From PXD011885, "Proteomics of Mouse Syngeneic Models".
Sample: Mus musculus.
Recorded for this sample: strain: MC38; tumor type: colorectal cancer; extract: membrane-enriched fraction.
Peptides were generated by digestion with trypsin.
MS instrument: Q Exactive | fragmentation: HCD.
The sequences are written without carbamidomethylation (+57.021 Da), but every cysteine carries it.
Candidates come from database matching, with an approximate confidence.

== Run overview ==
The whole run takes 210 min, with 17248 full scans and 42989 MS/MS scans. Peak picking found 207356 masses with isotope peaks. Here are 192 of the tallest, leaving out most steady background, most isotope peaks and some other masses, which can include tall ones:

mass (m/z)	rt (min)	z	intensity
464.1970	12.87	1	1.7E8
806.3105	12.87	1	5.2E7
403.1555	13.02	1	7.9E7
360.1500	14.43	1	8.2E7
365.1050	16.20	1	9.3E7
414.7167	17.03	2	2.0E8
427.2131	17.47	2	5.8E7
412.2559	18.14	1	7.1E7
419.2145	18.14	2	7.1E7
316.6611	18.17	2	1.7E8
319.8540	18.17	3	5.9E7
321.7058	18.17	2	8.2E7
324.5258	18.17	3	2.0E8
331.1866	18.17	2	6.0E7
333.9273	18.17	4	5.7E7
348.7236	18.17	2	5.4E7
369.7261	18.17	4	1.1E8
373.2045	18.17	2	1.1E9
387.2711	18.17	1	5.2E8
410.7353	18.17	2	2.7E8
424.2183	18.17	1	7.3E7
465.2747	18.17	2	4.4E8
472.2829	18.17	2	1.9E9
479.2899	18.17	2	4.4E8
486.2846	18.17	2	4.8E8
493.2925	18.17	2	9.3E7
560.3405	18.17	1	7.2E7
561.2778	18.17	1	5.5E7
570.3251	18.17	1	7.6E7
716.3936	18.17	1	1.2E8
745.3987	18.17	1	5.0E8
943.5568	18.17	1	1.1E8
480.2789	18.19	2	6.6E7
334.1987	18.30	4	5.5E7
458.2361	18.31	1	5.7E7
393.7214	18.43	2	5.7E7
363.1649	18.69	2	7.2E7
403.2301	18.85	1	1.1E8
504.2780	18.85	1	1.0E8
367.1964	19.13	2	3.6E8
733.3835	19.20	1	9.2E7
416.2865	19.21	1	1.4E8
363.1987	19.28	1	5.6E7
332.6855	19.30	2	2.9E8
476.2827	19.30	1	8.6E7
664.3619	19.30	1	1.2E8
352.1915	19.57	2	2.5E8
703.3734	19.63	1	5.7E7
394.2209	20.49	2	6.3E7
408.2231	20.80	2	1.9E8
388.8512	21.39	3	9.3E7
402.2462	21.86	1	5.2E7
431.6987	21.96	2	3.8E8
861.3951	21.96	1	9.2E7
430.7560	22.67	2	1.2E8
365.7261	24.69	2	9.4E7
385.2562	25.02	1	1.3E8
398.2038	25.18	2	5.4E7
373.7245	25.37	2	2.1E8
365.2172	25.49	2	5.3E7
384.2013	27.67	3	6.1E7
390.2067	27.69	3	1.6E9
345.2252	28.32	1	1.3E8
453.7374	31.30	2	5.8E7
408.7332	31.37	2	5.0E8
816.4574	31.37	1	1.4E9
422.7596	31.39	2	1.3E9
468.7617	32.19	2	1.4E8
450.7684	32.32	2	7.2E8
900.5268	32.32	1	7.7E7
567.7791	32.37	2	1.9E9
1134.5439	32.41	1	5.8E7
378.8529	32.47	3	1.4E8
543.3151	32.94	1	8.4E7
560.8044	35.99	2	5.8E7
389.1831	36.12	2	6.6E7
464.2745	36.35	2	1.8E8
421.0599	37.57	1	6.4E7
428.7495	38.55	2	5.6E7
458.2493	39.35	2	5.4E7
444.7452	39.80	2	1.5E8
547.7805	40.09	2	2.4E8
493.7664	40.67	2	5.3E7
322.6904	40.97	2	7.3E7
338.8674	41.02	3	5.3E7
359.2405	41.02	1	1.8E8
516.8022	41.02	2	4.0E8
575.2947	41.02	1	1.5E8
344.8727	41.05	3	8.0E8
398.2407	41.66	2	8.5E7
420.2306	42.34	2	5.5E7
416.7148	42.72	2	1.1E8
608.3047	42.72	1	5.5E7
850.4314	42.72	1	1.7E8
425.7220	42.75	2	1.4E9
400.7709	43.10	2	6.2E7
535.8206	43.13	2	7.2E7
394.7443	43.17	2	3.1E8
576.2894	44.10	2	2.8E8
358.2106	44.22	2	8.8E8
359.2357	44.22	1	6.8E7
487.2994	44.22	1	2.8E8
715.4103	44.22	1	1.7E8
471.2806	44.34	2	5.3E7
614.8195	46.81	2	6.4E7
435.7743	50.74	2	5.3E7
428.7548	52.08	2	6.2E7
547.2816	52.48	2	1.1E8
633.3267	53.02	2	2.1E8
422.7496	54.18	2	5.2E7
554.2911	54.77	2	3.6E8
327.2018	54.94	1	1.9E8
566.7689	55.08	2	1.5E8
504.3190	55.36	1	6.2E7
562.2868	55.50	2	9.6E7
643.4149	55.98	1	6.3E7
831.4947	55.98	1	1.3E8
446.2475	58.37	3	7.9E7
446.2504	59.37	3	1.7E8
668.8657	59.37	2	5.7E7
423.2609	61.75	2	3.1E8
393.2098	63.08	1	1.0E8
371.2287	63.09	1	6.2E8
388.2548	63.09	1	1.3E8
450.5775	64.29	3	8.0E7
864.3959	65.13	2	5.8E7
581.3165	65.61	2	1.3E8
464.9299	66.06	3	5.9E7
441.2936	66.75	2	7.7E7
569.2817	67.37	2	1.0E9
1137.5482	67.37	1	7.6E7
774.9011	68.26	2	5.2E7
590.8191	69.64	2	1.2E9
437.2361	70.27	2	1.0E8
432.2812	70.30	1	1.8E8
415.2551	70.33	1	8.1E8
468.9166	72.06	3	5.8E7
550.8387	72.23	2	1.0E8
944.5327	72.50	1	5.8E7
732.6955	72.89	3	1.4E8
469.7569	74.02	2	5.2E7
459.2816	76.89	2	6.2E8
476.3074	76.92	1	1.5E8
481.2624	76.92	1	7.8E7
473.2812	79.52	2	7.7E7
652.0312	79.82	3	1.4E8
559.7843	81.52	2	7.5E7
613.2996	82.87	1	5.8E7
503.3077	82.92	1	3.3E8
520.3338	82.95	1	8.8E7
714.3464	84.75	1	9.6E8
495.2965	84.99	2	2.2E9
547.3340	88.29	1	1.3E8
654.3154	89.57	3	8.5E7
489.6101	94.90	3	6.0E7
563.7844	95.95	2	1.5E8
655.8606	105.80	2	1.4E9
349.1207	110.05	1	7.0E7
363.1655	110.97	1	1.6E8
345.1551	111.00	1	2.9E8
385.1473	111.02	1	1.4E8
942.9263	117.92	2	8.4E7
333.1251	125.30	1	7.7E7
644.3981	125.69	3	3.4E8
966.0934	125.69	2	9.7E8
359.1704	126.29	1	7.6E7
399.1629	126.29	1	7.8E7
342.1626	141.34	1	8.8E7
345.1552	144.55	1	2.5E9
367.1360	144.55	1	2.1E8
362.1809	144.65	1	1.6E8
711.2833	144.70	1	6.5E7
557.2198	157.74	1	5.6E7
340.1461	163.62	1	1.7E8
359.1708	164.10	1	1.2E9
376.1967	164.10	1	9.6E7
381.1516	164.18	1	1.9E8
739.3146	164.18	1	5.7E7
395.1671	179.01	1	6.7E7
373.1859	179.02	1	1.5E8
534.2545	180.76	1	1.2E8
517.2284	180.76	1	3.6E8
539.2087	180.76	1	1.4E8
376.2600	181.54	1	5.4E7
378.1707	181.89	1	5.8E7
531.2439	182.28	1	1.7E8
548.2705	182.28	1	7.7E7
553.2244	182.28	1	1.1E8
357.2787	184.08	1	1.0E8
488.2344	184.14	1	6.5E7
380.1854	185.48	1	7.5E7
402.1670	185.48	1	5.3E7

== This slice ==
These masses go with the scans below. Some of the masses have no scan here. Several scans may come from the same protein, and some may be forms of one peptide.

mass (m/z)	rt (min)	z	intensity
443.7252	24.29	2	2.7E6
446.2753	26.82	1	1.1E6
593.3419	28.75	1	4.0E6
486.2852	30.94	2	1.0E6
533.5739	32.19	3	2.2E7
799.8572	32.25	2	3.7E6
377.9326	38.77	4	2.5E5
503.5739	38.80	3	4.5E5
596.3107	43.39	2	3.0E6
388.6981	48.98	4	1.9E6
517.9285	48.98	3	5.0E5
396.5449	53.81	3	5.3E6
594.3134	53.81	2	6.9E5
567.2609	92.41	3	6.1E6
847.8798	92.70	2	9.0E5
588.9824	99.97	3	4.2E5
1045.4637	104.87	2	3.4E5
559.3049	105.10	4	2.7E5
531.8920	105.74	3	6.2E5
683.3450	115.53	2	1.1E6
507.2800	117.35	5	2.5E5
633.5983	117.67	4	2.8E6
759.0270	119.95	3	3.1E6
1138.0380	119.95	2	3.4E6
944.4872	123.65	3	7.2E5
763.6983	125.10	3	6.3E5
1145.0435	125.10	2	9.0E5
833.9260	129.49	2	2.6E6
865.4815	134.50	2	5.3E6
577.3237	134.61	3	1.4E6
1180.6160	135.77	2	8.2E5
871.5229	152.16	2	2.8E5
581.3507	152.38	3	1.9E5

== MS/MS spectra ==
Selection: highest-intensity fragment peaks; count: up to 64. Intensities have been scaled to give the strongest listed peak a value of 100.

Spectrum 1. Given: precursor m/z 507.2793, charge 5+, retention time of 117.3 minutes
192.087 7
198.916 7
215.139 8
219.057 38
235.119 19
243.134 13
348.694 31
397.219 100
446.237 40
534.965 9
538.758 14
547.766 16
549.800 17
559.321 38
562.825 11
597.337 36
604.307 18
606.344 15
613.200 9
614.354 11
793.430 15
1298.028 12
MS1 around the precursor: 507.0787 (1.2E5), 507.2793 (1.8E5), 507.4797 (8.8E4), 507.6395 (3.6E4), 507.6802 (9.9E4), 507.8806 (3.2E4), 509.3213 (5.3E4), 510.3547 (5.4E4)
Interpreted peaks: {"446.237": "y4+", "559.321": "y5+ +I", "348.694": "y6++ +H", "793.430": "y7+ +P", "397.219": "y7++", "547.766": "y10++ +EGD", "604.307": "y11++ +L", "562.825": "b10++", "606.344": "b11++ +S", "538.758": "y10-H2O++", "597.337": "b11-H2O++", "215.139": "internal EL-CO", "235.119": "internal PH", "243.134": "internal EL"}
Proposed sequence: IPSAELRPLFSILEGDPHISSPR via the M+1 peak [90%]
Source protein: Putative gag-pol protein (gag-pol, A0A346I7J8)

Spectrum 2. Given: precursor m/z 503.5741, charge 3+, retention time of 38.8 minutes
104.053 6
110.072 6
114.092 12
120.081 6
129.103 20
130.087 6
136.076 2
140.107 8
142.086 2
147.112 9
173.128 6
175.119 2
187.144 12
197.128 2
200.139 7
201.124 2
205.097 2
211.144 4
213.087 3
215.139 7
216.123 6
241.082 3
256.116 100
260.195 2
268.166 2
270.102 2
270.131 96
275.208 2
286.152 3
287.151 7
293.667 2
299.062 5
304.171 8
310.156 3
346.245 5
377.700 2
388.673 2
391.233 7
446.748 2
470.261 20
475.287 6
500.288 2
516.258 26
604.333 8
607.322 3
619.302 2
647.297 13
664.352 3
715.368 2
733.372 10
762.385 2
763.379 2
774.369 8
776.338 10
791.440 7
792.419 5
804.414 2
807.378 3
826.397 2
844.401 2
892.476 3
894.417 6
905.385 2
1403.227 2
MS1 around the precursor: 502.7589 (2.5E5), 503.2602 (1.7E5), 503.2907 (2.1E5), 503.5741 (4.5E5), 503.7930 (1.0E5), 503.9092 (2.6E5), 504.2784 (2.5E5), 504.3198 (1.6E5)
Interpreted peaks: {"147.112": "y1+ +K", "275.208": "y2+ +K", "346.245": "y3+ +A", "475.287": "y4+ +E", "604.333": "y5+ +E", "733.372": "y6+ +E", "516.258": "b4+", "647.297": "b5+ +M", "776.338": "b6+ +E", "388.673": "b6++", "905.385": "b7+ +E", "129.103": "y1-H2O+", "130.087": "y1-NH3+", "293.667": "y5-H2O++", "715.368": "y6-H2O+", "844.401": "y7-H2O+", "287.151": "b2-NH3+", "619.302": "a5+", "104.053": "M immonium", "120.081": "F immonium"}
Proposed sequence: FRPDMEEEEAKK [99%]
Source protein: Proteasome subunit beta type-7 (Psmb7, P70195)

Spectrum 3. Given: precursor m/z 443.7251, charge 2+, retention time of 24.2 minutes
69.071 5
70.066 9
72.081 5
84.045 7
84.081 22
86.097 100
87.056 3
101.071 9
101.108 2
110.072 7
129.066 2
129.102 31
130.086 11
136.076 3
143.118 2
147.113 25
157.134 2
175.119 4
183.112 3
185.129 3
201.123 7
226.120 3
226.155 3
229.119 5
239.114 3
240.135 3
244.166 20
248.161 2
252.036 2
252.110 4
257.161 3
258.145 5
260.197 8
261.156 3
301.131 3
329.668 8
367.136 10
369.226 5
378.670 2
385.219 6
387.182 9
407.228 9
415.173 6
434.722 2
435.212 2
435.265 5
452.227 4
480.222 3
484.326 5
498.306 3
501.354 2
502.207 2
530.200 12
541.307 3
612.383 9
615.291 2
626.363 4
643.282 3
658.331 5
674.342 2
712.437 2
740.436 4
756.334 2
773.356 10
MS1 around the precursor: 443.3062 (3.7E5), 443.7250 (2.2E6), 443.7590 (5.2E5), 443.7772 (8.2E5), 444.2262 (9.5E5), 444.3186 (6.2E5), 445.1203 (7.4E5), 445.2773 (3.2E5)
Interpreted peaks: {"147.113": "y1+ +K", "244.166": "y2+ +P", "407.228": "y3+ +Y", "658.331": "y5+ +NH", "329.668": "y5++", "773.356": "y6+ +D", "387.182": "y6++", "229.119": "b2+ +ID", "480.222": "b4+ +NH", "643.282": "b5+ +Y", "129.102": "y1-H2O+", "130.086": "y1-NH3+", "226.155": "y2-H2O+", "756.334": "y6-NH3+", "378.670": "y6-NH3++", "201.123": "a2+", "452.227": "a4+", "615.291": "a5+", "434.722": "precursor-H2O++", "435.212": "precursor-NH3++", "252.110": "internal NH", "301.131": "internal HY", "367.136": "internal DNH", "415.173": "internal NHY", "530.200": "internal DNHY", "70.066": "P immonium", "84.081": "K-NH3 immonium", "86.097": "L/I immonium", "87.056": "N immonium", "101.108": "K immonium", "110.072": "H immonium", "136.076": "Y immonium"}
Proposed sequence: IDNHYPK [99%]
Source protein: Putative gag-pol protein (gag-pol, A0A346I7J8)

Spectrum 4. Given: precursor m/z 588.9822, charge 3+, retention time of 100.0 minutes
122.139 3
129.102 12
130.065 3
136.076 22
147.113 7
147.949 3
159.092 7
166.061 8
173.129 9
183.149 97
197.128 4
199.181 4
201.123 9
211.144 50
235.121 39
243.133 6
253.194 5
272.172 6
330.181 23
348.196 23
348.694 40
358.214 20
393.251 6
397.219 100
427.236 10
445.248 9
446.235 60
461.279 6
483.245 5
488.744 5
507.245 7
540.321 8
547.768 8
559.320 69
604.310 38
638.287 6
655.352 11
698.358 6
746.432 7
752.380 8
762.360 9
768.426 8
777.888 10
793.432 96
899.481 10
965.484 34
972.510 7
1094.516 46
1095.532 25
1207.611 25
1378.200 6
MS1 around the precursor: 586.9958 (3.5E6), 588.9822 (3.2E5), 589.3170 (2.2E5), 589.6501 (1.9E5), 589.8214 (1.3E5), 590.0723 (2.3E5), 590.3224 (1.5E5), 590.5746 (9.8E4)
Interpreted peaks: {"272.172": "y2+ +PR", "446.235": "y4+ +SS", "559.320": "y5+ +I", "348.694": "y6++ +H", "793.432": "y7+ +P", "397.219": "y7++", "965.484": "y9+ +GD", "483.245": "y9++", "1094.516": "y10+ +E", "547.768": "y10++", "1207.611": "y11+ +L", "604.310": "y11++", "211.144": "b2+ +PL", "358.214": "b3+ +F", "445.248": "b4+ +S", "972.510": "b9+", "427.236": "b4-H2O+", "540.321": "b5-H2O+", "183.149": "a2+", "173.129": "internal SI-CO", "201.123": "internal SI", "235.121": "internal PH", "243.133": "internal LE", "461.279": "internal LFSI"}
Proposed sequence: PLFSILEGDPHISSPR [99%]
Source protein: Putative gag-pol protein (gag-pol, A0A346I7J8)

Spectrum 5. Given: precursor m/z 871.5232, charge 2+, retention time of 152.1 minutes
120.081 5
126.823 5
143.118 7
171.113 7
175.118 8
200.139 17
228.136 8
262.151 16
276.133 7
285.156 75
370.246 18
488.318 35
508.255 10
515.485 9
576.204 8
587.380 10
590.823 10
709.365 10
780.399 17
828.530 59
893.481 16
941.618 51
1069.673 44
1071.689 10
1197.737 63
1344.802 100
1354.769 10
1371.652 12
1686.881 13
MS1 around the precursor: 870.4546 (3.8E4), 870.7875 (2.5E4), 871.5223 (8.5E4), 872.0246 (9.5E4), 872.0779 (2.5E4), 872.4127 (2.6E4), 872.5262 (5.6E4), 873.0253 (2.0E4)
Interpreted peaks: {"175.118": "y1+ +R", "262.151": "y2+ +S", "488.318": "y4+ +LL", "587.380": "y5+ +V", "828.530": "y7+ +QL", "941.618": "y8+ +I", "1069.673": "y9+ +Q", "1197.737": "y10+ +Q", "1344.802": "y11+ +F", "171.113": "b2+ +VA", "285.156": "b3+ +N", "143.118": "a2+", "200.139": "internal NI-CO", "228.136": "internal NI", "276.133": "internal FQ", "120.081": "F immonium"}
Proposed sequence: VANIFQQIQLVLLSR [99%]
Source protein: Putative gag-pol protein (gag-pol, A0A346I7J8)

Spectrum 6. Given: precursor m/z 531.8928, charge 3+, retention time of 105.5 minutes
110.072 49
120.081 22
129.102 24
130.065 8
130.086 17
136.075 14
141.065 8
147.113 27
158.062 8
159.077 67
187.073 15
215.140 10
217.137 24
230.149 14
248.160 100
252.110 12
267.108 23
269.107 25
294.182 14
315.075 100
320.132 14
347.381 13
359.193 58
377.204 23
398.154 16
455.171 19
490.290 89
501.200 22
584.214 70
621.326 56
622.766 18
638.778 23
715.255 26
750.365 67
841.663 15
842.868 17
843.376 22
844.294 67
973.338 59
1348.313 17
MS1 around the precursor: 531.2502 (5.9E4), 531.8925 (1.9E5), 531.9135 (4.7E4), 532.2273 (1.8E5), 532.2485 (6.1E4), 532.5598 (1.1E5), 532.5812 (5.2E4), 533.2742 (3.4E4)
Interpreted peaks: {"147.113": "y1+ +K", "248.160": "y2+ +T", "377.204": "y3+ +E", "490.290": "y4+ +I", "621.326": "y5+ +M", "750.365": "y6+ +E", "638.778": "y10++", "187.073": "b2+ +DA", "455.171": "b4+ +MH", "584.214": "b5+ +E", "715.255": "b6+ +M", "844.294": "b7+ +E", "973.338": "b8+ +E", "129.102": "y1-H2O+", "130.086": "y1-NH3+", "230.149": "y2-H2O+", "359.193": "y3-H2O+", "159.077": "a2+", "267.108": "internal HE", "269.107": "internal MH", "110.072": "H immonium"}
Proposed sequence: DAMHEMEEMIETK [99%]
Source protein: Nucleolar protein 14 (Nop14, Q8R3N1)

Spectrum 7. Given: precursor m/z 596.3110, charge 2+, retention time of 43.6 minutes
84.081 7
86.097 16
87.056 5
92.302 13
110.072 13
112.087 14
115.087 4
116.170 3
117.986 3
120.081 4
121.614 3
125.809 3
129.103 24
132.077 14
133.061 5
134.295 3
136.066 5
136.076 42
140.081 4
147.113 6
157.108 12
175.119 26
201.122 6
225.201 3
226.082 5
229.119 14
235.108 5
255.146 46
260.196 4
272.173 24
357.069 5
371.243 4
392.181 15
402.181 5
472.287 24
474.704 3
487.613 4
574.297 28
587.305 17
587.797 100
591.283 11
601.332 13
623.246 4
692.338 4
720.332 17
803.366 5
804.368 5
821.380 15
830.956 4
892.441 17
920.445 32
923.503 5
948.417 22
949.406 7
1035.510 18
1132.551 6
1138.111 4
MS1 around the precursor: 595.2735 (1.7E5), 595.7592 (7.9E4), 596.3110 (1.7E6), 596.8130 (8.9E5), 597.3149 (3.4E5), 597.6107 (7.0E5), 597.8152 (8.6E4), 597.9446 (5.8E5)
Interpreted peaks: {"175.119": "y1+ +R", "272.173": "y2+ +P", "371.243": "y3+ +V", "472.287": "y4+ +T", "601.332": "y5+ +E", "1035.510": "y9+", "591.283": "b5+", "720.332": "b6+ +E", "821.380": "b7+ +T", "920.445": "b8+ +V", "157.108": "y1-H2O+", "255.146": "y2-NH3+", "803.366": "b7-H2O+", "692.338": "a6+", "587.305": "precursor-H2O++", "587.797": "precursor-NH3++", "201.122": "internal TV", "112.087": "R-NH3 immonium", "120.081": "F immonium"}
Proposed sequence: RGTFEETVPR [99%]
Source protein: Putative gag-pol protein (gag-pol, A0A346I7J8)

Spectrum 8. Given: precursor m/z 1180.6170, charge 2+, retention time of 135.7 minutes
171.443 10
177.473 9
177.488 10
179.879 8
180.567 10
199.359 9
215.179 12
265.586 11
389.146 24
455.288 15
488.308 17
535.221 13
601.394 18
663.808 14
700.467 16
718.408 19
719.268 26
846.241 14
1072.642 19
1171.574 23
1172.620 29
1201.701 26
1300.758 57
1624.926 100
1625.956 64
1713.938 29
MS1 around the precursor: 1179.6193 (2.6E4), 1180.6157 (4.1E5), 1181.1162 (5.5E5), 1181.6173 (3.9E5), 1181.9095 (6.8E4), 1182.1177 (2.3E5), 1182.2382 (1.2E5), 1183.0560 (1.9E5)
Interpreted peaks: {"488.308": "y4+", "601.394": "y5+ +L", "700.467": "y6+ +V", "1072.642": "y9+ +CLV", "1201.701": "y10+ +E", "1300.758": "y11+ +V", "1624.926": "y14+ +PQV", "535.221": "b4+", "389.146": "b3-NH3+", "719.268": "b6-NH3+", "455.288": "internal LEVL"}
Proposed sequence: QYNENSPQVVECLVVLEVLK [90%]
Source protein: Putative gag-pol protein (gag-pol, A0A346I7J8)

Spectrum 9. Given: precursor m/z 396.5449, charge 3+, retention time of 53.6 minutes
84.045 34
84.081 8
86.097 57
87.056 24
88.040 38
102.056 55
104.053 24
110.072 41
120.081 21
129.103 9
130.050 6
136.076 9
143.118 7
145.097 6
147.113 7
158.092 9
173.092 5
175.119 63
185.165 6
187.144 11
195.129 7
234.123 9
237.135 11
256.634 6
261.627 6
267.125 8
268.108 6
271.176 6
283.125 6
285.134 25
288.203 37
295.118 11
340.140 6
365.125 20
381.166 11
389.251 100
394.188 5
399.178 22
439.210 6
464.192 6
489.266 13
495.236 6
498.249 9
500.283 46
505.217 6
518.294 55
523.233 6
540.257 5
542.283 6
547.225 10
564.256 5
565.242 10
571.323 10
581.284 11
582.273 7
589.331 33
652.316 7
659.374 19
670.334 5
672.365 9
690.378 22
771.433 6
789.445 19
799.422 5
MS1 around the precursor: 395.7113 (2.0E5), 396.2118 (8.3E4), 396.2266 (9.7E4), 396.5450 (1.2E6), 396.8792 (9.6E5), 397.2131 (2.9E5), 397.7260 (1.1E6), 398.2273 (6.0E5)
Interpreted peaks: {"175.119": "y1+ +R", "288.203": "y2+ +L", "389.251": "y3+ +T", "195.129": "y3++", "518.294": "y4+ +E", "589.331": "y5+ +A", "690.378": "y6+ +T", "789.445": "y7+ +V", "399.178": "b3+ +NFH", "498.249": "b4+ +V", "670.334": "b6+ +TA", "158.092": "y1-NH3+", "271.176": "y2-NH3+", "500.283": "y4-H2O+", "571.323": "y5-H2O+", "672.365": "y6-H2O+", "771.433": "y7-H2O+", "381.166": "b3-H2O+", "581.284": "b5-H2O+", "652.316": "b6-H2O+", "87.056": "a1+", "234.123": "a2+", "145.097": "internal TA-CO", "173.092": "internal TA", "237.135": "internal HV", "285.134": "internal FH", "84.045": "E-H2O immonium", "86.097": "L/I immonium", "102.056": "E immonium", "110.072": "H immonium", "120.081": "F immonium"}
Proposed sequence: NFHVTAETLR [99%]
Source protein: Putative gag-pol protein (gag-pol, A0A346I7J8)

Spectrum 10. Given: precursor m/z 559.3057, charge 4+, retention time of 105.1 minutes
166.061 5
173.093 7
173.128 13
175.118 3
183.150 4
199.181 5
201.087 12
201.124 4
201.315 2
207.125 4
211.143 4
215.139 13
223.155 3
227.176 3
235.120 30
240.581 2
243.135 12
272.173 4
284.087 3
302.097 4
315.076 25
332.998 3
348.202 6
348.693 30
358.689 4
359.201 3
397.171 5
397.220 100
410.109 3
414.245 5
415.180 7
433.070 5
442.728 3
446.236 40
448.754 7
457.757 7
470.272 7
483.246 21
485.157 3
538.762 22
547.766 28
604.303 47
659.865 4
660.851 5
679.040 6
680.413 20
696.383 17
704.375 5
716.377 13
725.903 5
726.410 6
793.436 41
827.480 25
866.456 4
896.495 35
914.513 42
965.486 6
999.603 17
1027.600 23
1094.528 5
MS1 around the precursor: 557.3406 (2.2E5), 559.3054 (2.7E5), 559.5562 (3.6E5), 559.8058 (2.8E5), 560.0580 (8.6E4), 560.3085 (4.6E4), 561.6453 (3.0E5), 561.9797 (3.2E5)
Compared with scan 4, this peptide measures about 469.27 Da heavier. The peaks in common include that scan's y6++, y7+, y7++, y9+, y9++, y10+, y10++ and y11++. Moved by the same mass: that scan's b2+ to 680.413 (b6+ here), b3+ to 827.480 (b7+ here), b4+ to 914.513 (b8+ here).
Interpreted peaks: {"175.118": "y1+ +R", "272.173": "y2+ +P", "359.201": "y3+ +S", "446.236": "y4+ +S", "696.383": "y6+ +HI", "348.693": "y6++", "793.436": "y7+ +P", "397.220": "y7++", "965.486": "y9+ +GD", "483.246": "y9++", "1094.528": "y10+ +E", "547.766": "y10++", "604.303": "y11++ +L", "660.851": "y12++ +I", "704.375": "y13++ +S", "201.087": "b2+ +AE", "470.272": "b4+ +LR", "680.413": "b6+ +PL", "827.480": "b7+ +F", "414.245": "b7++", "914.513": "b8+ +S", "457.757": "b8++", "1027.600": "b9+ +I", "538.762": "y10-H2O++", "896.495": "b8-H2O+", "448.754": "b8-H2O++", "173.093": "a2+", "999.603": "a9+", "173.128": "internal SI-CO", "183.150": "internal PL-CO", "199.181": "internal IL-CO", "201.124": "internal SI", "207.125": "internal PH-CO", "211.143": "internal PL", "215.139": "internal EL-CO", "227.176": "internal IL", "235.120": "internal PH", "243.135": "internal EL", "284.087": "internal EGD-H2O", "302.097": "internal EGD", "348.202": "internal PHI", "415.180": "internal LEGD"}
Proposed sequence: AELRPLFSILEGDPHISSPR [99%]
Source protein: Putative gag-pol protein (gag-pol, A0A346I7J8)

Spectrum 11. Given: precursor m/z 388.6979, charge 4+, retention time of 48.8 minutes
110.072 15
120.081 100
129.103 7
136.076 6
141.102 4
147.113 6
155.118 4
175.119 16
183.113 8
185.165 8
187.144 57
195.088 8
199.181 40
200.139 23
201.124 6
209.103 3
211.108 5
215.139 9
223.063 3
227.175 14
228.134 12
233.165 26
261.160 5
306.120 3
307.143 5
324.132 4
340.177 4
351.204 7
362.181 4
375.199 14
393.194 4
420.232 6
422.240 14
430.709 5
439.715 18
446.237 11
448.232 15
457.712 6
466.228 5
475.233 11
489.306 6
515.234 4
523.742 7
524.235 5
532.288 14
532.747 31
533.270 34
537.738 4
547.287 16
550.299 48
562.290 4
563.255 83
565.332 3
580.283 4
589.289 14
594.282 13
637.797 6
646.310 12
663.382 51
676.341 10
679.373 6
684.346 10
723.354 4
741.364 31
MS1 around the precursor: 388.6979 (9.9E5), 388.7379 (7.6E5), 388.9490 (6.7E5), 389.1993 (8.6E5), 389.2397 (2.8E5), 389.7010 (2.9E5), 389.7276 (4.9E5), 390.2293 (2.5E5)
Interpreted peaks: {"175.119": "y1+ +R", "446.237": "y4+ +AAE", "547.287": "y5+ +T", "684.346": "y6+ +H", "741.364": "y7+ +G", "439.715": "y8++ +H", "475.233": "y9++ +A", "532.747": "y10++ +D", "646.310": "y12++ +NI", "261.160": "b2+ +FL", "375.199": "b3+ +N", "589.289": "b11++", "393.194": "b11+++", "723.354": "y7-H2O+", "362.181": "y7-H2O++", "430.709": "y8-H2O++", "466.228": "y9-H2O++", "523.742": "y10-H2O++", "524.235": "y10-NH3++", "637.797": "y12-NH3++", "580.283": "b11-H2O++", "233.165": "a2+", "324.132": "internal DAH", "110.072": "H immonium", "120.081": "F immonium"}
Proposed sequence: FLNIDAHGHTAAER [99%]
Source protein: Putative gag-pol protein (gag-pol, A0A346I7J8)

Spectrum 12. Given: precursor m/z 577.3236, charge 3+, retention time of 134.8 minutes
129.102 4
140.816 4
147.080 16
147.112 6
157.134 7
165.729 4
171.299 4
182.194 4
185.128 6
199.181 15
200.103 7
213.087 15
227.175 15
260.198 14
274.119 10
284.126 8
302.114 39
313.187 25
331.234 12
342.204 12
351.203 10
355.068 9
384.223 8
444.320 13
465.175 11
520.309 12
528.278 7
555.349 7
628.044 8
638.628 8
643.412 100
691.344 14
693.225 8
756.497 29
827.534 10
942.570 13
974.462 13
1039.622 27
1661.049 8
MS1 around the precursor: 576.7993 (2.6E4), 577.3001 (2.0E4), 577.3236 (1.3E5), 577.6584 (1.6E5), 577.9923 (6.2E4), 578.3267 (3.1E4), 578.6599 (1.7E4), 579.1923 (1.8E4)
Interpreted peaks: {"147.112": "y1+ +K", "260.198": "y2+ +L", "331.234": "y3+ +A", "444.320": "y4+ +L", "643.412": "y6+ +AQ", "756.497": "y7+ +I", "827.534": "y8+ +A", "942.570": "y9+ +D", "1039.622": "y10+ +P", "520.309": "y10++", "227.175": "b2+ +II", "342.204": "b3+ +D", "528.278": "b4+ +W", "691.344": "b5+ +Y", "974.462": "b8+ +PDA", "129.102": "y1-H2O+", "555.349": "y5-NH3+", "199.181": "a2+", "157.134": "internal AI-CO", "185.128": "internal AI", "200.103": "internal AQ", "213.087": "internal PD", "274.119": "internal DW-CO", "284.126": "internal PDA", "302.114": "internal DW", "313.187": "internal IAQ", "384.223": "internal AIAQ", "465.175": "internal DWY"}
Proposed sequence: IIDWYPDAIAQLALK [99%]
Source protein: Putative gag-pol protein (gag-pol, A0A346I7J8)

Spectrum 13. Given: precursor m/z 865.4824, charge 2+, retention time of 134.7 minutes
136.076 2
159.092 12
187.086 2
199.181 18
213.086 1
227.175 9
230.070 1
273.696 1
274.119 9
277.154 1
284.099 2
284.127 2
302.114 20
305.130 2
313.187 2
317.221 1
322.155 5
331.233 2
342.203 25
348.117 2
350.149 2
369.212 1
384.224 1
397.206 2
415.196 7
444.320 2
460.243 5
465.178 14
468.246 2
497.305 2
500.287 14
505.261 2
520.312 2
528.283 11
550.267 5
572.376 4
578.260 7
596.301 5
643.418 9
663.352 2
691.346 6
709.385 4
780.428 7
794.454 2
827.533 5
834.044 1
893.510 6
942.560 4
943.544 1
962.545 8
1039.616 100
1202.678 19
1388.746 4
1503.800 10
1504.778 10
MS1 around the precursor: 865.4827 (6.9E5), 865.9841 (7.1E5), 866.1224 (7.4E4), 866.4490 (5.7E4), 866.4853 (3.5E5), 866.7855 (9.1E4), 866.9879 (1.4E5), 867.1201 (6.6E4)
Same neutral mass as scan 12, at another charge and at about the same time. The peaks in common include that scan's b5+, y3+, y4+, y6+, y8+, y9+, y10+ and y10++.
Interpreted peaks: {"331.233": "y3+ +ALK", "444.320": "y4+ +L", "572.376": "y5+ +Q", "643.418": "y6+ +A", "827.533": "y8+ +AI", "942.560": "y9+ +D", "1039.616": "y10+ +P", "520.312": "y10++", "1202.678": "y11+ +Y", "1388.746": "y12+ +W", "1503.800": "y13+ +D", "227.175": "b2+ +II", "342.203": "b3+ +D", "528.283": "b4+ +W", "691.346": "b5+ +Y", "199.181": "a2+", "500.287": "a4+", "663.352": "a5+", "213.086": "internal PD", "274.119": "internal DW-CO", "284.127": "internal PDA", "302.114": "internal DW", "313.187": "internal IAQ", "322.155": "internal WY-CO", "350.149": "internal WY", "384.224": "internal AIAQ", "397.206": "internal PDAI", "415.196": "internal IDW", "465.178": "internal DWY", "468.246": "internal PDAIA", "578.260": "internal IDWY", "596.301": "internal PDAIAQ", "136.076": "Y immonium", "159.092": "W immonium"}
Proposed sequence: IIDWYPDAIAQLALK [99%]
Source protein: Putative gag-pol protein (gag-pol, A0A346I7J8)

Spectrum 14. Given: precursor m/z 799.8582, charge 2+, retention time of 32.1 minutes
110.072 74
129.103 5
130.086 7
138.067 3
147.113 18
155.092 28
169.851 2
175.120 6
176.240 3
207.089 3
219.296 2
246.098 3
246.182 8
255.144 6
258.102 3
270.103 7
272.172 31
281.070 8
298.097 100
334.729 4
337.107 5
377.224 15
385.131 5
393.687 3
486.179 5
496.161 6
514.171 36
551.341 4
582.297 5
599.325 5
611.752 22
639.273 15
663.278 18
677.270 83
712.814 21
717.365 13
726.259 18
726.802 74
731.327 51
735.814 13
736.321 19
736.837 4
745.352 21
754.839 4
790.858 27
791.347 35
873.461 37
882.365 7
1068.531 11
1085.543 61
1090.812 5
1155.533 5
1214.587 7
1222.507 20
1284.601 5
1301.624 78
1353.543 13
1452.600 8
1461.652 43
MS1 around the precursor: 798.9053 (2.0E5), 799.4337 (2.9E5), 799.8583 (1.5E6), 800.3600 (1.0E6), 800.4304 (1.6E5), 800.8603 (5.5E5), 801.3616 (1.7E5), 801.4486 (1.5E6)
Interpreted peaks: {"147.113": "y1+ +K", "246.182": "y2+ +V", "377.224": "y3+ +M", "717.365": "y6+ +PNE", "873.461": "y7+ +R", "1085.543": "y9+ +PD", "1214.587": "y10+ +E", "1301.624": "y11+ +S", "1461.652": "y12+ +C", "731.327": "y12++", "298.097": "b2+ +HC", "385.131": "b3+ +S", "514.171": "b4+ +E", "726.259": "b6+ +PD", "882.365": "b7+ +R", "1222.507": "b10+ +PNE", "611.752": "b10++", "1353.543": "b11+ +M", "677.270": "b11++", "1452.600": "b12+ +V", "726.802": "b12++", "129.103": "y1-H2O+", "130.086": "y1-NH3+", "1068.531": "y9-NH3+", "1284.601": "y11-NH3+", "496.161": "b4-H2O+", "270.103": "a2+", "486.179": "a4+", "790.858": "precursor-H2O++", "791.347": "precursor-NH3++", "110.072": "H immonium"}
Proposed sequence: HCSEPDRPNEMVK [99%]
Source protein: Putative gag-pol protein (gag-pol, A0A346I7J8)

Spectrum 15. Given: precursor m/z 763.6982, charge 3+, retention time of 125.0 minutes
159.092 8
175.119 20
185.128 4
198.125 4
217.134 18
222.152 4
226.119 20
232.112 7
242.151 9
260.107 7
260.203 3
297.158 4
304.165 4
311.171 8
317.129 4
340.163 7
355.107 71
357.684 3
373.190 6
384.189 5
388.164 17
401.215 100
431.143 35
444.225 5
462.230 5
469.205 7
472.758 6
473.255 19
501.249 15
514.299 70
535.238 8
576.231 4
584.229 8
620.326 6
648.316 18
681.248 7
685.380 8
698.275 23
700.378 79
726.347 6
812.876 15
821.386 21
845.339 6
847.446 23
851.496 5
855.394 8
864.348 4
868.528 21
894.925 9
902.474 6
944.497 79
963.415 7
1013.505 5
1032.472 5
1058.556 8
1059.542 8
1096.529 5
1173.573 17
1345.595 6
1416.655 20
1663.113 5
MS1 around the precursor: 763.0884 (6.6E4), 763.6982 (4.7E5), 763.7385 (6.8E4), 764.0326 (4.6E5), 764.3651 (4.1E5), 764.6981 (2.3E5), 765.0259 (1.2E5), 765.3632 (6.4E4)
Interpreted peaks: {"175.119": "y1+ +R", "304.165": "y2+ +E", "401.215": "y3+ +P", "514.299": "y4+ +I", "700.378": "y5+ +W", "847.446": "y6+ +F", "944.497": "y7+ +P", "472.758": "y7++", "1058.556": "y8+ +N", "1173.573": "y9+ +D", "1416.655": "y11+ +NE", "821.386": "y13++ +PQ", "894.925": "y14++ +F", "242.151": "b3+ +GAI", "501.249": "b5+ +CV", "648.316": "b6+ +F", "1345.595": "b12+", "384.189": "y3-NH3+", "812.876": "y13-NH3++", "473.255": "a5+", "620.326": "a6+", "185.128": "internal AI", "198.125": "internal PQ-CO", "226.119": "internal PQ", "232.112": "internal CV-CO", "260.107": "internal CV", "340.163": "internal PQN", "373.190": "internal ICV", "444.225": "internal AICV", "469.205": "internal PQNE", "584.229": "internal PQNED", "698.275": "internal PQNEDN", "159.092": "W immonium"}
Proposed sequence: GAICVFPQNEDNPFWIPER [99%]
Source protein: a variant or close relative of Putative gag-pol protein (gag-pol, A0A346I7J8)
Looks chimeric with: IPALLNTQPMLQLEYTATDR/3 at m/z 763.41, with y4+ 462.230, y6+ 726.347, b8+ 851.496, y9+ 1096.529

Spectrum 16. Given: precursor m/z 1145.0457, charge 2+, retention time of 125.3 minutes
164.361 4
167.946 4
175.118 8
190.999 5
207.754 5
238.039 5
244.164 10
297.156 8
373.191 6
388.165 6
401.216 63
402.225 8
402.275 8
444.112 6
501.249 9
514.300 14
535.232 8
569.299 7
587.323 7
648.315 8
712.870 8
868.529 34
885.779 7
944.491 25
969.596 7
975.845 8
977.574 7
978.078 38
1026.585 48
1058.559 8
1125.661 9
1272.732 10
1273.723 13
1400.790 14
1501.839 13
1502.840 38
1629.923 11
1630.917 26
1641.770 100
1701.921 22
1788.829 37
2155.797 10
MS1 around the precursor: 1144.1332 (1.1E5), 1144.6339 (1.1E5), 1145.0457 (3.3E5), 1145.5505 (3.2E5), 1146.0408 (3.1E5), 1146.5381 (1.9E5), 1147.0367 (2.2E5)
Same neutral mass as scan 15, in a different charge state and at about the same time. The peaks in common include that scan's b5+, b6+, y1+, y3+, y4+, y7+ and y8+.
Interpreted peaks: {"175.118": "y1+ +R", "401.216": "y3+ +PE", "514.300": "y4+ +I", "944.491": "y7+ +PFW", "1058.559": "y8+ +N", "1641.770": "y13+", "1788.829": "y14+ +F", "501.249": "b5+", "648.315": "b6+ +F", "373.191": "internal ICV"}
Proposed sequence: GAICVFPQNEDNPFWIPER [90%]
Source protein: a variant or close relative of Putative gag-pol protein (gag-pol, A0A346I7J8)

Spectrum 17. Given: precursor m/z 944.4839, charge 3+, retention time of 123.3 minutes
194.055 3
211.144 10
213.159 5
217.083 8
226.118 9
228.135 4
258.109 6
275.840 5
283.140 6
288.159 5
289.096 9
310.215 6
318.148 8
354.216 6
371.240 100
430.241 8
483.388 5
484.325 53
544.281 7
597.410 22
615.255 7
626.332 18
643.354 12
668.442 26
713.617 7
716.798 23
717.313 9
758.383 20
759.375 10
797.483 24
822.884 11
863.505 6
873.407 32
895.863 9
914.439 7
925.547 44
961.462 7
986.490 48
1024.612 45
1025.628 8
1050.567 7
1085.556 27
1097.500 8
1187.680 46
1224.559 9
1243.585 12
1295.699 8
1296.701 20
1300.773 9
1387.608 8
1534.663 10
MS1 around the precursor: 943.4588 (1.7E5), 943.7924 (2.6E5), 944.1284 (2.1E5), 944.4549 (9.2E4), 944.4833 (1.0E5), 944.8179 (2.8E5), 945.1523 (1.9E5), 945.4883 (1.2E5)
Interpreted peaks: {"371.240": "y3+ +PVR", "484.325": "y4+ +L", "597.410": "y5+ +L", "668.442": "y6+ +A", "797.483": "y7+ +E", "925.547": "y8+ +Q", "1024.612": "y9+ +V", "1187.680": "y10+ +Y", "1300.773": "y11+ +L", "213.159": "b2+ +VL", "310.215": "b3+ +P", "626.332": "b6+ +QGM", "914.439": "b9+ +SNS", "1243.585": "b12+ +PTM", "354.216": "y3-NH3+", "211.144": "internal LP", "226.118": "internal PQ", "228.135": "internal VQ", "258.109": "internal QE", "283.140": "internal PQG", "289.096": "internal CQ", "615.255": "internal PQGMSN"}
Proposed sequence: VLPQGMSNSPTMCQLYVQEALLPVR [99%]
Source protein: Putative gag-pol protein (gag-pol, A0A346I7J8)

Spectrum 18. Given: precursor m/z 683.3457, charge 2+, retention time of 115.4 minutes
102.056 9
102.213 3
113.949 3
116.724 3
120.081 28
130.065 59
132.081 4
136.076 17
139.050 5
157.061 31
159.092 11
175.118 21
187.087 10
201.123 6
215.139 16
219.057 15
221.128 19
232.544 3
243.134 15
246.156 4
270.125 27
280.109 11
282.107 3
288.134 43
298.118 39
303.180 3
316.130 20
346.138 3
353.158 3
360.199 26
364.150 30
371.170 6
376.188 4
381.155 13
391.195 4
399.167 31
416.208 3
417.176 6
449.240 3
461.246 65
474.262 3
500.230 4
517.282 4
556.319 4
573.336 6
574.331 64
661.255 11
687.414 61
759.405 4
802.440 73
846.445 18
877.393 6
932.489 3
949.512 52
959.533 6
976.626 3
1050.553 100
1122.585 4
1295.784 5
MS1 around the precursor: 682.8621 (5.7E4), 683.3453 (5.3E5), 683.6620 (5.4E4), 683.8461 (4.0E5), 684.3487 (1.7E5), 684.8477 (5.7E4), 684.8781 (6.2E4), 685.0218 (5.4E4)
Interpreted peaks: {"175.118": "y1+ +R", "303.180": "y2+ +Q", "360.199": "y3+ +G", "461.246": "y4+ +T", "574.331": "y5+ +L", "687.414": "y6+ +L", "802.440": "y7+ +D", "949.512": "y8+ +F", "1050.553": "y9+ +T", "316.130": "b2+ +EW", "417.176": "b3+ +T", "556.319": "y5-H2O+", "932.489": "y8-NH3+", "298.118": "b2-H2O+", "399.167": "b3-H2O+", "661.255": "b5-H2O+", "102.056": "a1+", "288.134": "a2+", "215.139": "internal LT", "346.138": "internal TFD-H2O", "364.150": "internal TFD", "376.188": "internal FDL", "120.081": "F immonium", "159.092": "W immonium"}
Proposed sequence: EWTFDLLTGQR [99%]
Source protein: a variant or close relative of Putative gag-pol protein (gag-pol, A0A346I7J8)

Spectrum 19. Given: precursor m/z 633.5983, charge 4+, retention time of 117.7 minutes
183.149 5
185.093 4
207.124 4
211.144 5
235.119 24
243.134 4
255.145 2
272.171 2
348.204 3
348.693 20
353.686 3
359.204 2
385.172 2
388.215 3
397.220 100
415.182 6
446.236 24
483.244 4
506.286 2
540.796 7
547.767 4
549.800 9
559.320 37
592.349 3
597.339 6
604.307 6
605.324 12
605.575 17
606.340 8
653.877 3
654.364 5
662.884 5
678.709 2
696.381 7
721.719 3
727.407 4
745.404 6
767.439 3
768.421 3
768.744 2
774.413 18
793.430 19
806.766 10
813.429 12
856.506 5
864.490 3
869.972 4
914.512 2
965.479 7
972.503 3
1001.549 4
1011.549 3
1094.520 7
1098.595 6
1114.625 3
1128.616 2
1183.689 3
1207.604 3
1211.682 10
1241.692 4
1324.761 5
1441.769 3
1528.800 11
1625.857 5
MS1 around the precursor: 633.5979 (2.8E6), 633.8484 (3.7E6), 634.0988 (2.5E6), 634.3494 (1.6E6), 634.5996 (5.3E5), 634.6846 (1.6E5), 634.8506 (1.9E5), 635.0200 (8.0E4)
Against scan 10, the neutral mass is about 297.17 Da heavier. Shared peaks include scan 10's y6++, y7+, y7++, y9+, y9++, y10+, y10++ and y11++. Shifted by that mass, divided by the ion's charge: that scan's b4+ to 767.439 (b7+ here), b8+ to 1211.682 (b11+ here), b8++ to 606.340 (b11++ here), b9+ to 1324.761 (b12+ here).
Interpreted peaks: {"272.171": "y2+ +PR", "359.204": "y3+ +S", "446.236": "y4+ +S", "559.320": "y5+ +I", "696.381": "y6+ +H", "348.693": "y6++", "793.430": "y7+ +P", "397.220": "y7++", "965.479": "y9+ +GD", "483.244": "y9++", "1094.520": "y10+ +E", "547.767": "y10++", "1207.604": "y11+ +L", "604.307": "y11++", "678.709": "y18+++", "721.719": "y19+++ +E", "745.404": "y20+++ +A", "774.413": "y21+++ +S", "806.766": "y22+++ +P", "605.324": "y22++++", "211.144": "b2+ +IP", "767.439": "b7+", "864.490": "b8+ +P", "1211.682": "b11+ +LFS", "606.340": "b11++", "1324.761": "b12+ +I", "662.884": "b12++", "869.972": "b16++", "255.145": "y2-NH3+", "388.215": "y7-H2O++", "597.339": "b11-H2O++", "653.877": "b12-H2O++", "183.149": "a2+", "1183.689": "a11+", "185.093": "internal PS", "207.124": "internal PH-CO", "235.119": "internal PH", "243.134": "internal EL", "348.204": "internal PHI", "385.172": "internal PSAE", "415.182": "internal LEGD", "605.575": "y22++++ 13C"}
Proposed sequence: IPSAELRPLFSILEGDPHISSPR [98%]
Source protein: Putative gag-pol protein (gag-pol, A0A346I7J8)

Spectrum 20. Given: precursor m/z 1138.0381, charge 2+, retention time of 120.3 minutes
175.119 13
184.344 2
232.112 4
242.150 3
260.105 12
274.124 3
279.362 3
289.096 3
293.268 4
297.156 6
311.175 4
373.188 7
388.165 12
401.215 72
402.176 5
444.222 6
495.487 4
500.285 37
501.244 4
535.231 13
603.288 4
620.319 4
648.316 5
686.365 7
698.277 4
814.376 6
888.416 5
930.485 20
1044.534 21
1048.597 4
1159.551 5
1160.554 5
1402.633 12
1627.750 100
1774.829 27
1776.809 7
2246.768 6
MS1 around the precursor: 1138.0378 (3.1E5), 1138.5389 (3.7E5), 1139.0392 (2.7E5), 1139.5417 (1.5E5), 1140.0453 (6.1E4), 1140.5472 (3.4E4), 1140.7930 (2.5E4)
Interpreted peaks: {"175.119": "y1+ +R", "401.215": "y3+ +PE", "500.285": "y4+ +V", "686.365": "y5+ +W", "930.485": "y7+ +PF", "1044.534": "y8+ +N", "1159.551": "y9+ +D", "1402.633": "y11+ +NE", "1627.750": "y13+ +PQ", "814.376": "y13++", "1774.829": "y14+ +F", "242.150": "b3+ +GAI", "402.176": "b4+ +C", "501.244": "b5+ +V", "648.316": "b6+ +F", "620.319": "a6+", "232.112": "internal CV-CO", "260.105": "internal CV", "274.124": "internal IC", "373.188": "internal ICV", "698.277": "internal PQNEDN", "1160.554": "y9+ 13C"}
Proposed sequence: GAICVFPQNEDNPFWVPER [99%]
Source protein: Putative gag-pol protein (gag-pol, A0A346I7J8)

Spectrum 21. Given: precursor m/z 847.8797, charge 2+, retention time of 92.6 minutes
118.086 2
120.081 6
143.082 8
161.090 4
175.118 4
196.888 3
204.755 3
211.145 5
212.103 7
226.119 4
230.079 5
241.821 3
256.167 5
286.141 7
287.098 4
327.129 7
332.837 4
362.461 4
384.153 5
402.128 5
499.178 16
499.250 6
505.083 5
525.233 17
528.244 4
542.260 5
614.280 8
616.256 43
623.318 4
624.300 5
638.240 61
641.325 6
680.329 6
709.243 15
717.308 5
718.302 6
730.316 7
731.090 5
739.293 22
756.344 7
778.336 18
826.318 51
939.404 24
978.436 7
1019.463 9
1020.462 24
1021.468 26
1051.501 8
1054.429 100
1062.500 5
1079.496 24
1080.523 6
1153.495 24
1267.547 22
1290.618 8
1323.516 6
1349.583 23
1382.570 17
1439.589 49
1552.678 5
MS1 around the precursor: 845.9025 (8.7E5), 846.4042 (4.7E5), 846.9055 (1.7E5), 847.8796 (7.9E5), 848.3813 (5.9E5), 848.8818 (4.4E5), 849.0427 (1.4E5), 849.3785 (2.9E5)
Interpreted peaks: none
Proposed sequence: unknown

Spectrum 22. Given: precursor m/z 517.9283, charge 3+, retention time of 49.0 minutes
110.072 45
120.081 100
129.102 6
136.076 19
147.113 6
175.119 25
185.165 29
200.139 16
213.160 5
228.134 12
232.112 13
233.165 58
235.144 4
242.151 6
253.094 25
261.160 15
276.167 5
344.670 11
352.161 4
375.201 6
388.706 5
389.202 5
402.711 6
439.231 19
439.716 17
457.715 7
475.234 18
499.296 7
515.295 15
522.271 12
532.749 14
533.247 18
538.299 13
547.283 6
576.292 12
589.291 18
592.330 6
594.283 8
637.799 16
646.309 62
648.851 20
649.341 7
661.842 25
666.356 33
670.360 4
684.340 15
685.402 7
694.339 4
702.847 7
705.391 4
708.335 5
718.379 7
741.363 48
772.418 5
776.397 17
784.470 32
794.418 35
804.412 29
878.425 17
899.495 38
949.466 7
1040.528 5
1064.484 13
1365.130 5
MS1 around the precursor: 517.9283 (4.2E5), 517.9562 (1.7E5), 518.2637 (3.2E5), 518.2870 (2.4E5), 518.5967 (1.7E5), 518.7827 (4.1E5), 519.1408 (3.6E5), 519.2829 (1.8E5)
Same neutral mass as scan 11, in a different charge state and at about the same time. Shared peaks include that scan's y1+, y5+, y6+, y7+, y8++, y9++, y10++ and y12++.
Interpreted peaks: {"175.119": "y1+ +R", "547.283": "y5+", "684.340": "y6+ +H", "741.363": "y7+ +G", "878.425": "y8+ +H", "439.716": "y8++", "949.466": "y9+ +A", "475.234": "y9++", "1064.484": "y10+ +D", "532.749": "y10++", "646.309": "y12++ +NI", "702.847": "y13++ +L", "261.160": "b2+ +FL", "375.201": "b3+ +N", "589.291": "b11++", "637.799": "y12-NH3++", "694.339": "y13-NH3++", "233.165": "a2+", "200.139": "internal LN-CO", "228.134": "internal LN", "110.072": "H immonium", "120.081": "F immonium", "533.247": "y10++ 13C"}
Proposed sequence: FLNIDAHGHTAAER [99%]
Source protein: Putative gag-pol protein (gag-pol, A0A346I7J8)

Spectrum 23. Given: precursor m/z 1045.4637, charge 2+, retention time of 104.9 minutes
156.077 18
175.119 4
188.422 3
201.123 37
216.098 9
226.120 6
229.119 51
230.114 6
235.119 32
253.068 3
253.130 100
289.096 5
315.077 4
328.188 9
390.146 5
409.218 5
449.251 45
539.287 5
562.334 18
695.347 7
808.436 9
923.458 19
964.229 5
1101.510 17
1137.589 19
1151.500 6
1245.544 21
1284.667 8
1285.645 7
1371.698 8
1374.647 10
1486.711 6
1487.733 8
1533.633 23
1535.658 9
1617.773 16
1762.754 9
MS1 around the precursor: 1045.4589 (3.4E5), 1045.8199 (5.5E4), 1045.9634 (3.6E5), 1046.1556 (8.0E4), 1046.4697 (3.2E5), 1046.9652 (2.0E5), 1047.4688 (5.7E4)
Interpreted peaks: {"156.077": "y1+ +H", "253.130": "y2+ +P", "449.251": "y4+ +PV", "562.334": "y5+ +L", "1245.544": "y10+", "1533.633": "y12+ +CQ", "1762.754": "y14+ +TQ", "229.119": "b2+ +DI", "328.188": "b3+ +V", "235.119": "y2-H2O+", "539.287": "b5-H2O+", "201.123": "a2+", "216.098": "internal QS", "230.114": "internal TQ", "289.096": "internal QC", "390.146": "internal TQC"}
Proposed sequence: DIVTQCQSCCEFLPVPH [99%]
Source protein: Putative gag-pol protein (gag-pol, A0A346I7J8)

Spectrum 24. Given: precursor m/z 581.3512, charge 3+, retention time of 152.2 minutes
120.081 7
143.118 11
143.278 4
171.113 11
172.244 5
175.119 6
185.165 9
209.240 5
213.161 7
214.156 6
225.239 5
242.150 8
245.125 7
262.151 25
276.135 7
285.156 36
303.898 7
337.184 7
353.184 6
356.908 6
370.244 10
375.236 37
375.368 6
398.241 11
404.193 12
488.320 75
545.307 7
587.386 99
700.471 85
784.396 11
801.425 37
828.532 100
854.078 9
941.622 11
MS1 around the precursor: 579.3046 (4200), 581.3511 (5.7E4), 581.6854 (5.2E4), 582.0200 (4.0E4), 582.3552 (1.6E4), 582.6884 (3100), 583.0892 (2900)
The same neutral mass as scan 5, at another charge and at about the same time. Recurring here: scan 5's b2+, b3+, y1+, y2+, y4+, y5+, y7+ and y8+.
Interpreted peaks: {"175.119": "y1+ +R", "262.151": "y2+ +S", "375.236": "y3+ +L", "488.320": "y4+ +L", "587.386": "y5+ +V", "700.471": "y6+ +L", "828.532": "y7+ +Q", "941.622": "y8+ +I", "171.113": "b2+ +VA", "285.156": "b3+ +N", "398.241": "b4+ +I", "545.307": "b5+ +F", "801.425": "b7+ +QQ", "245.125": "y2-NH3+", "784.396": "b7-NH3+", "143.118": "a2+", "370.244": "a4+", "185.165": "internal LV-CO", "213.161": "internal LV", "214.156": "internal QI-CO", "242.150": "internal QI", "276.135": "internal FQ", "404.193": "internal FQQ", "120.081": "F immonium"}
Proposed sequence: VANIFQQIQLVLLSR [99%]
Source protein: Putative gag-pol protein (gag-pol, A0A346I7J8)

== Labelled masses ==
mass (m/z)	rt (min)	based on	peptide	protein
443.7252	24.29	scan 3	IDNHYPK	gag-pol
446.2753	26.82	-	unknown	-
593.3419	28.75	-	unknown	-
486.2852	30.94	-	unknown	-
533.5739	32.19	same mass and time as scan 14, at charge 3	HCSEPDRPNEMVK	gag-pol
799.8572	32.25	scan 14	HCSEPDRPNEMVK	gag-pol
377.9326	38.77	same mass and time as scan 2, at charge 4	FRPDMEEEEAKK	Psmb7
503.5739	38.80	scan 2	FRPDMEEEEAKK	Psmb7
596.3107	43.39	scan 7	RGTFEETVPR	gag-pol
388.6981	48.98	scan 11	FLNIDAHGHTAAER	gag-pol
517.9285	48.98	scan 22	FLNIDAHGHTAAER	gag-pol
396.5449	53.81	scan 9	NFHVTAETLR	gag-pol
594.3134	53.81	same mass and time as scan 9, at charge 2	NFHVTAETLR	gag-pol
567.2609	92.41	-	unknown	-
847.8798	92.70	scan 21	unknown	-
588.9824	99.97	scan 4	PLFSILEGDPHISSPR	gag-pol
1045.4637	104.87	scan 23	DIVTQCQSCCEFLPVPH	gag-pol
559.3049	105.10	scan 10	AELRPLFSILEGDPHISSPR	gag-pol
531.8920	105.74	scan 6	DAMHEMEEMIETK	Nop14
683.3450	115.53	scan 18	EWTFDLLTGQR	a variant or close relative of gag-pol
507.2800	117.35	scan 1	IPSAELRPLFSILEGDPHISSPR via the M+1 peak	gag-pol
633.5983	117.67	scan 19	IPSAELRPLFSILEGDPHISSPR	gag-pol
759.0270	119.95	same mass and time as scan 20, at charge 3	GAICVFPQNEDNPFWVPER	gag-pol
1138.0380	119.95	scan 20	GAICVFPQNEDNPFWVPER	gag-pol
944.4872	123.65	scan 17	VLPQGMSNSPTMCQLYVQEALLPVR	gag-pol
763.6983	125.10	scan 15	GAICVFPQNEDNPFWIPER	a variant or close relative of gag-pol
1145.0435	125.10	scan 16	GAICVFPQNEDNPFWIPER	a variant or close relative of gag-pol
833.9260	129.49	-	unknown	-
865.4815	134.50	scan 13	IIDWYPDAIAQLALK	gag-pol
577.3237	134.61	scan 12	IIDWYPDAIAQLALK	gag-pol
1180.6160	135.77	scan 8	QYNENSPQVVECLVVLEVLK	gag-pol
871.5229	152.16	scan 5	VANIFQQIQLVLLSR	gag-pol
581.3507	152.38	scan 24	VANIFQQIQLVLLSR	gag-pol

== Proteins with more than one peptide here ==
- Scans 1, 3, 4, 5, 7, 8, 9, 10, 11, 12, 13, 14, 15, 16, 17, 18, 19, 20, 22, 23 and 24: 16 peptides of Putative gag-pol protein (gag-pol, A0A346I7J8) or of its close relatives.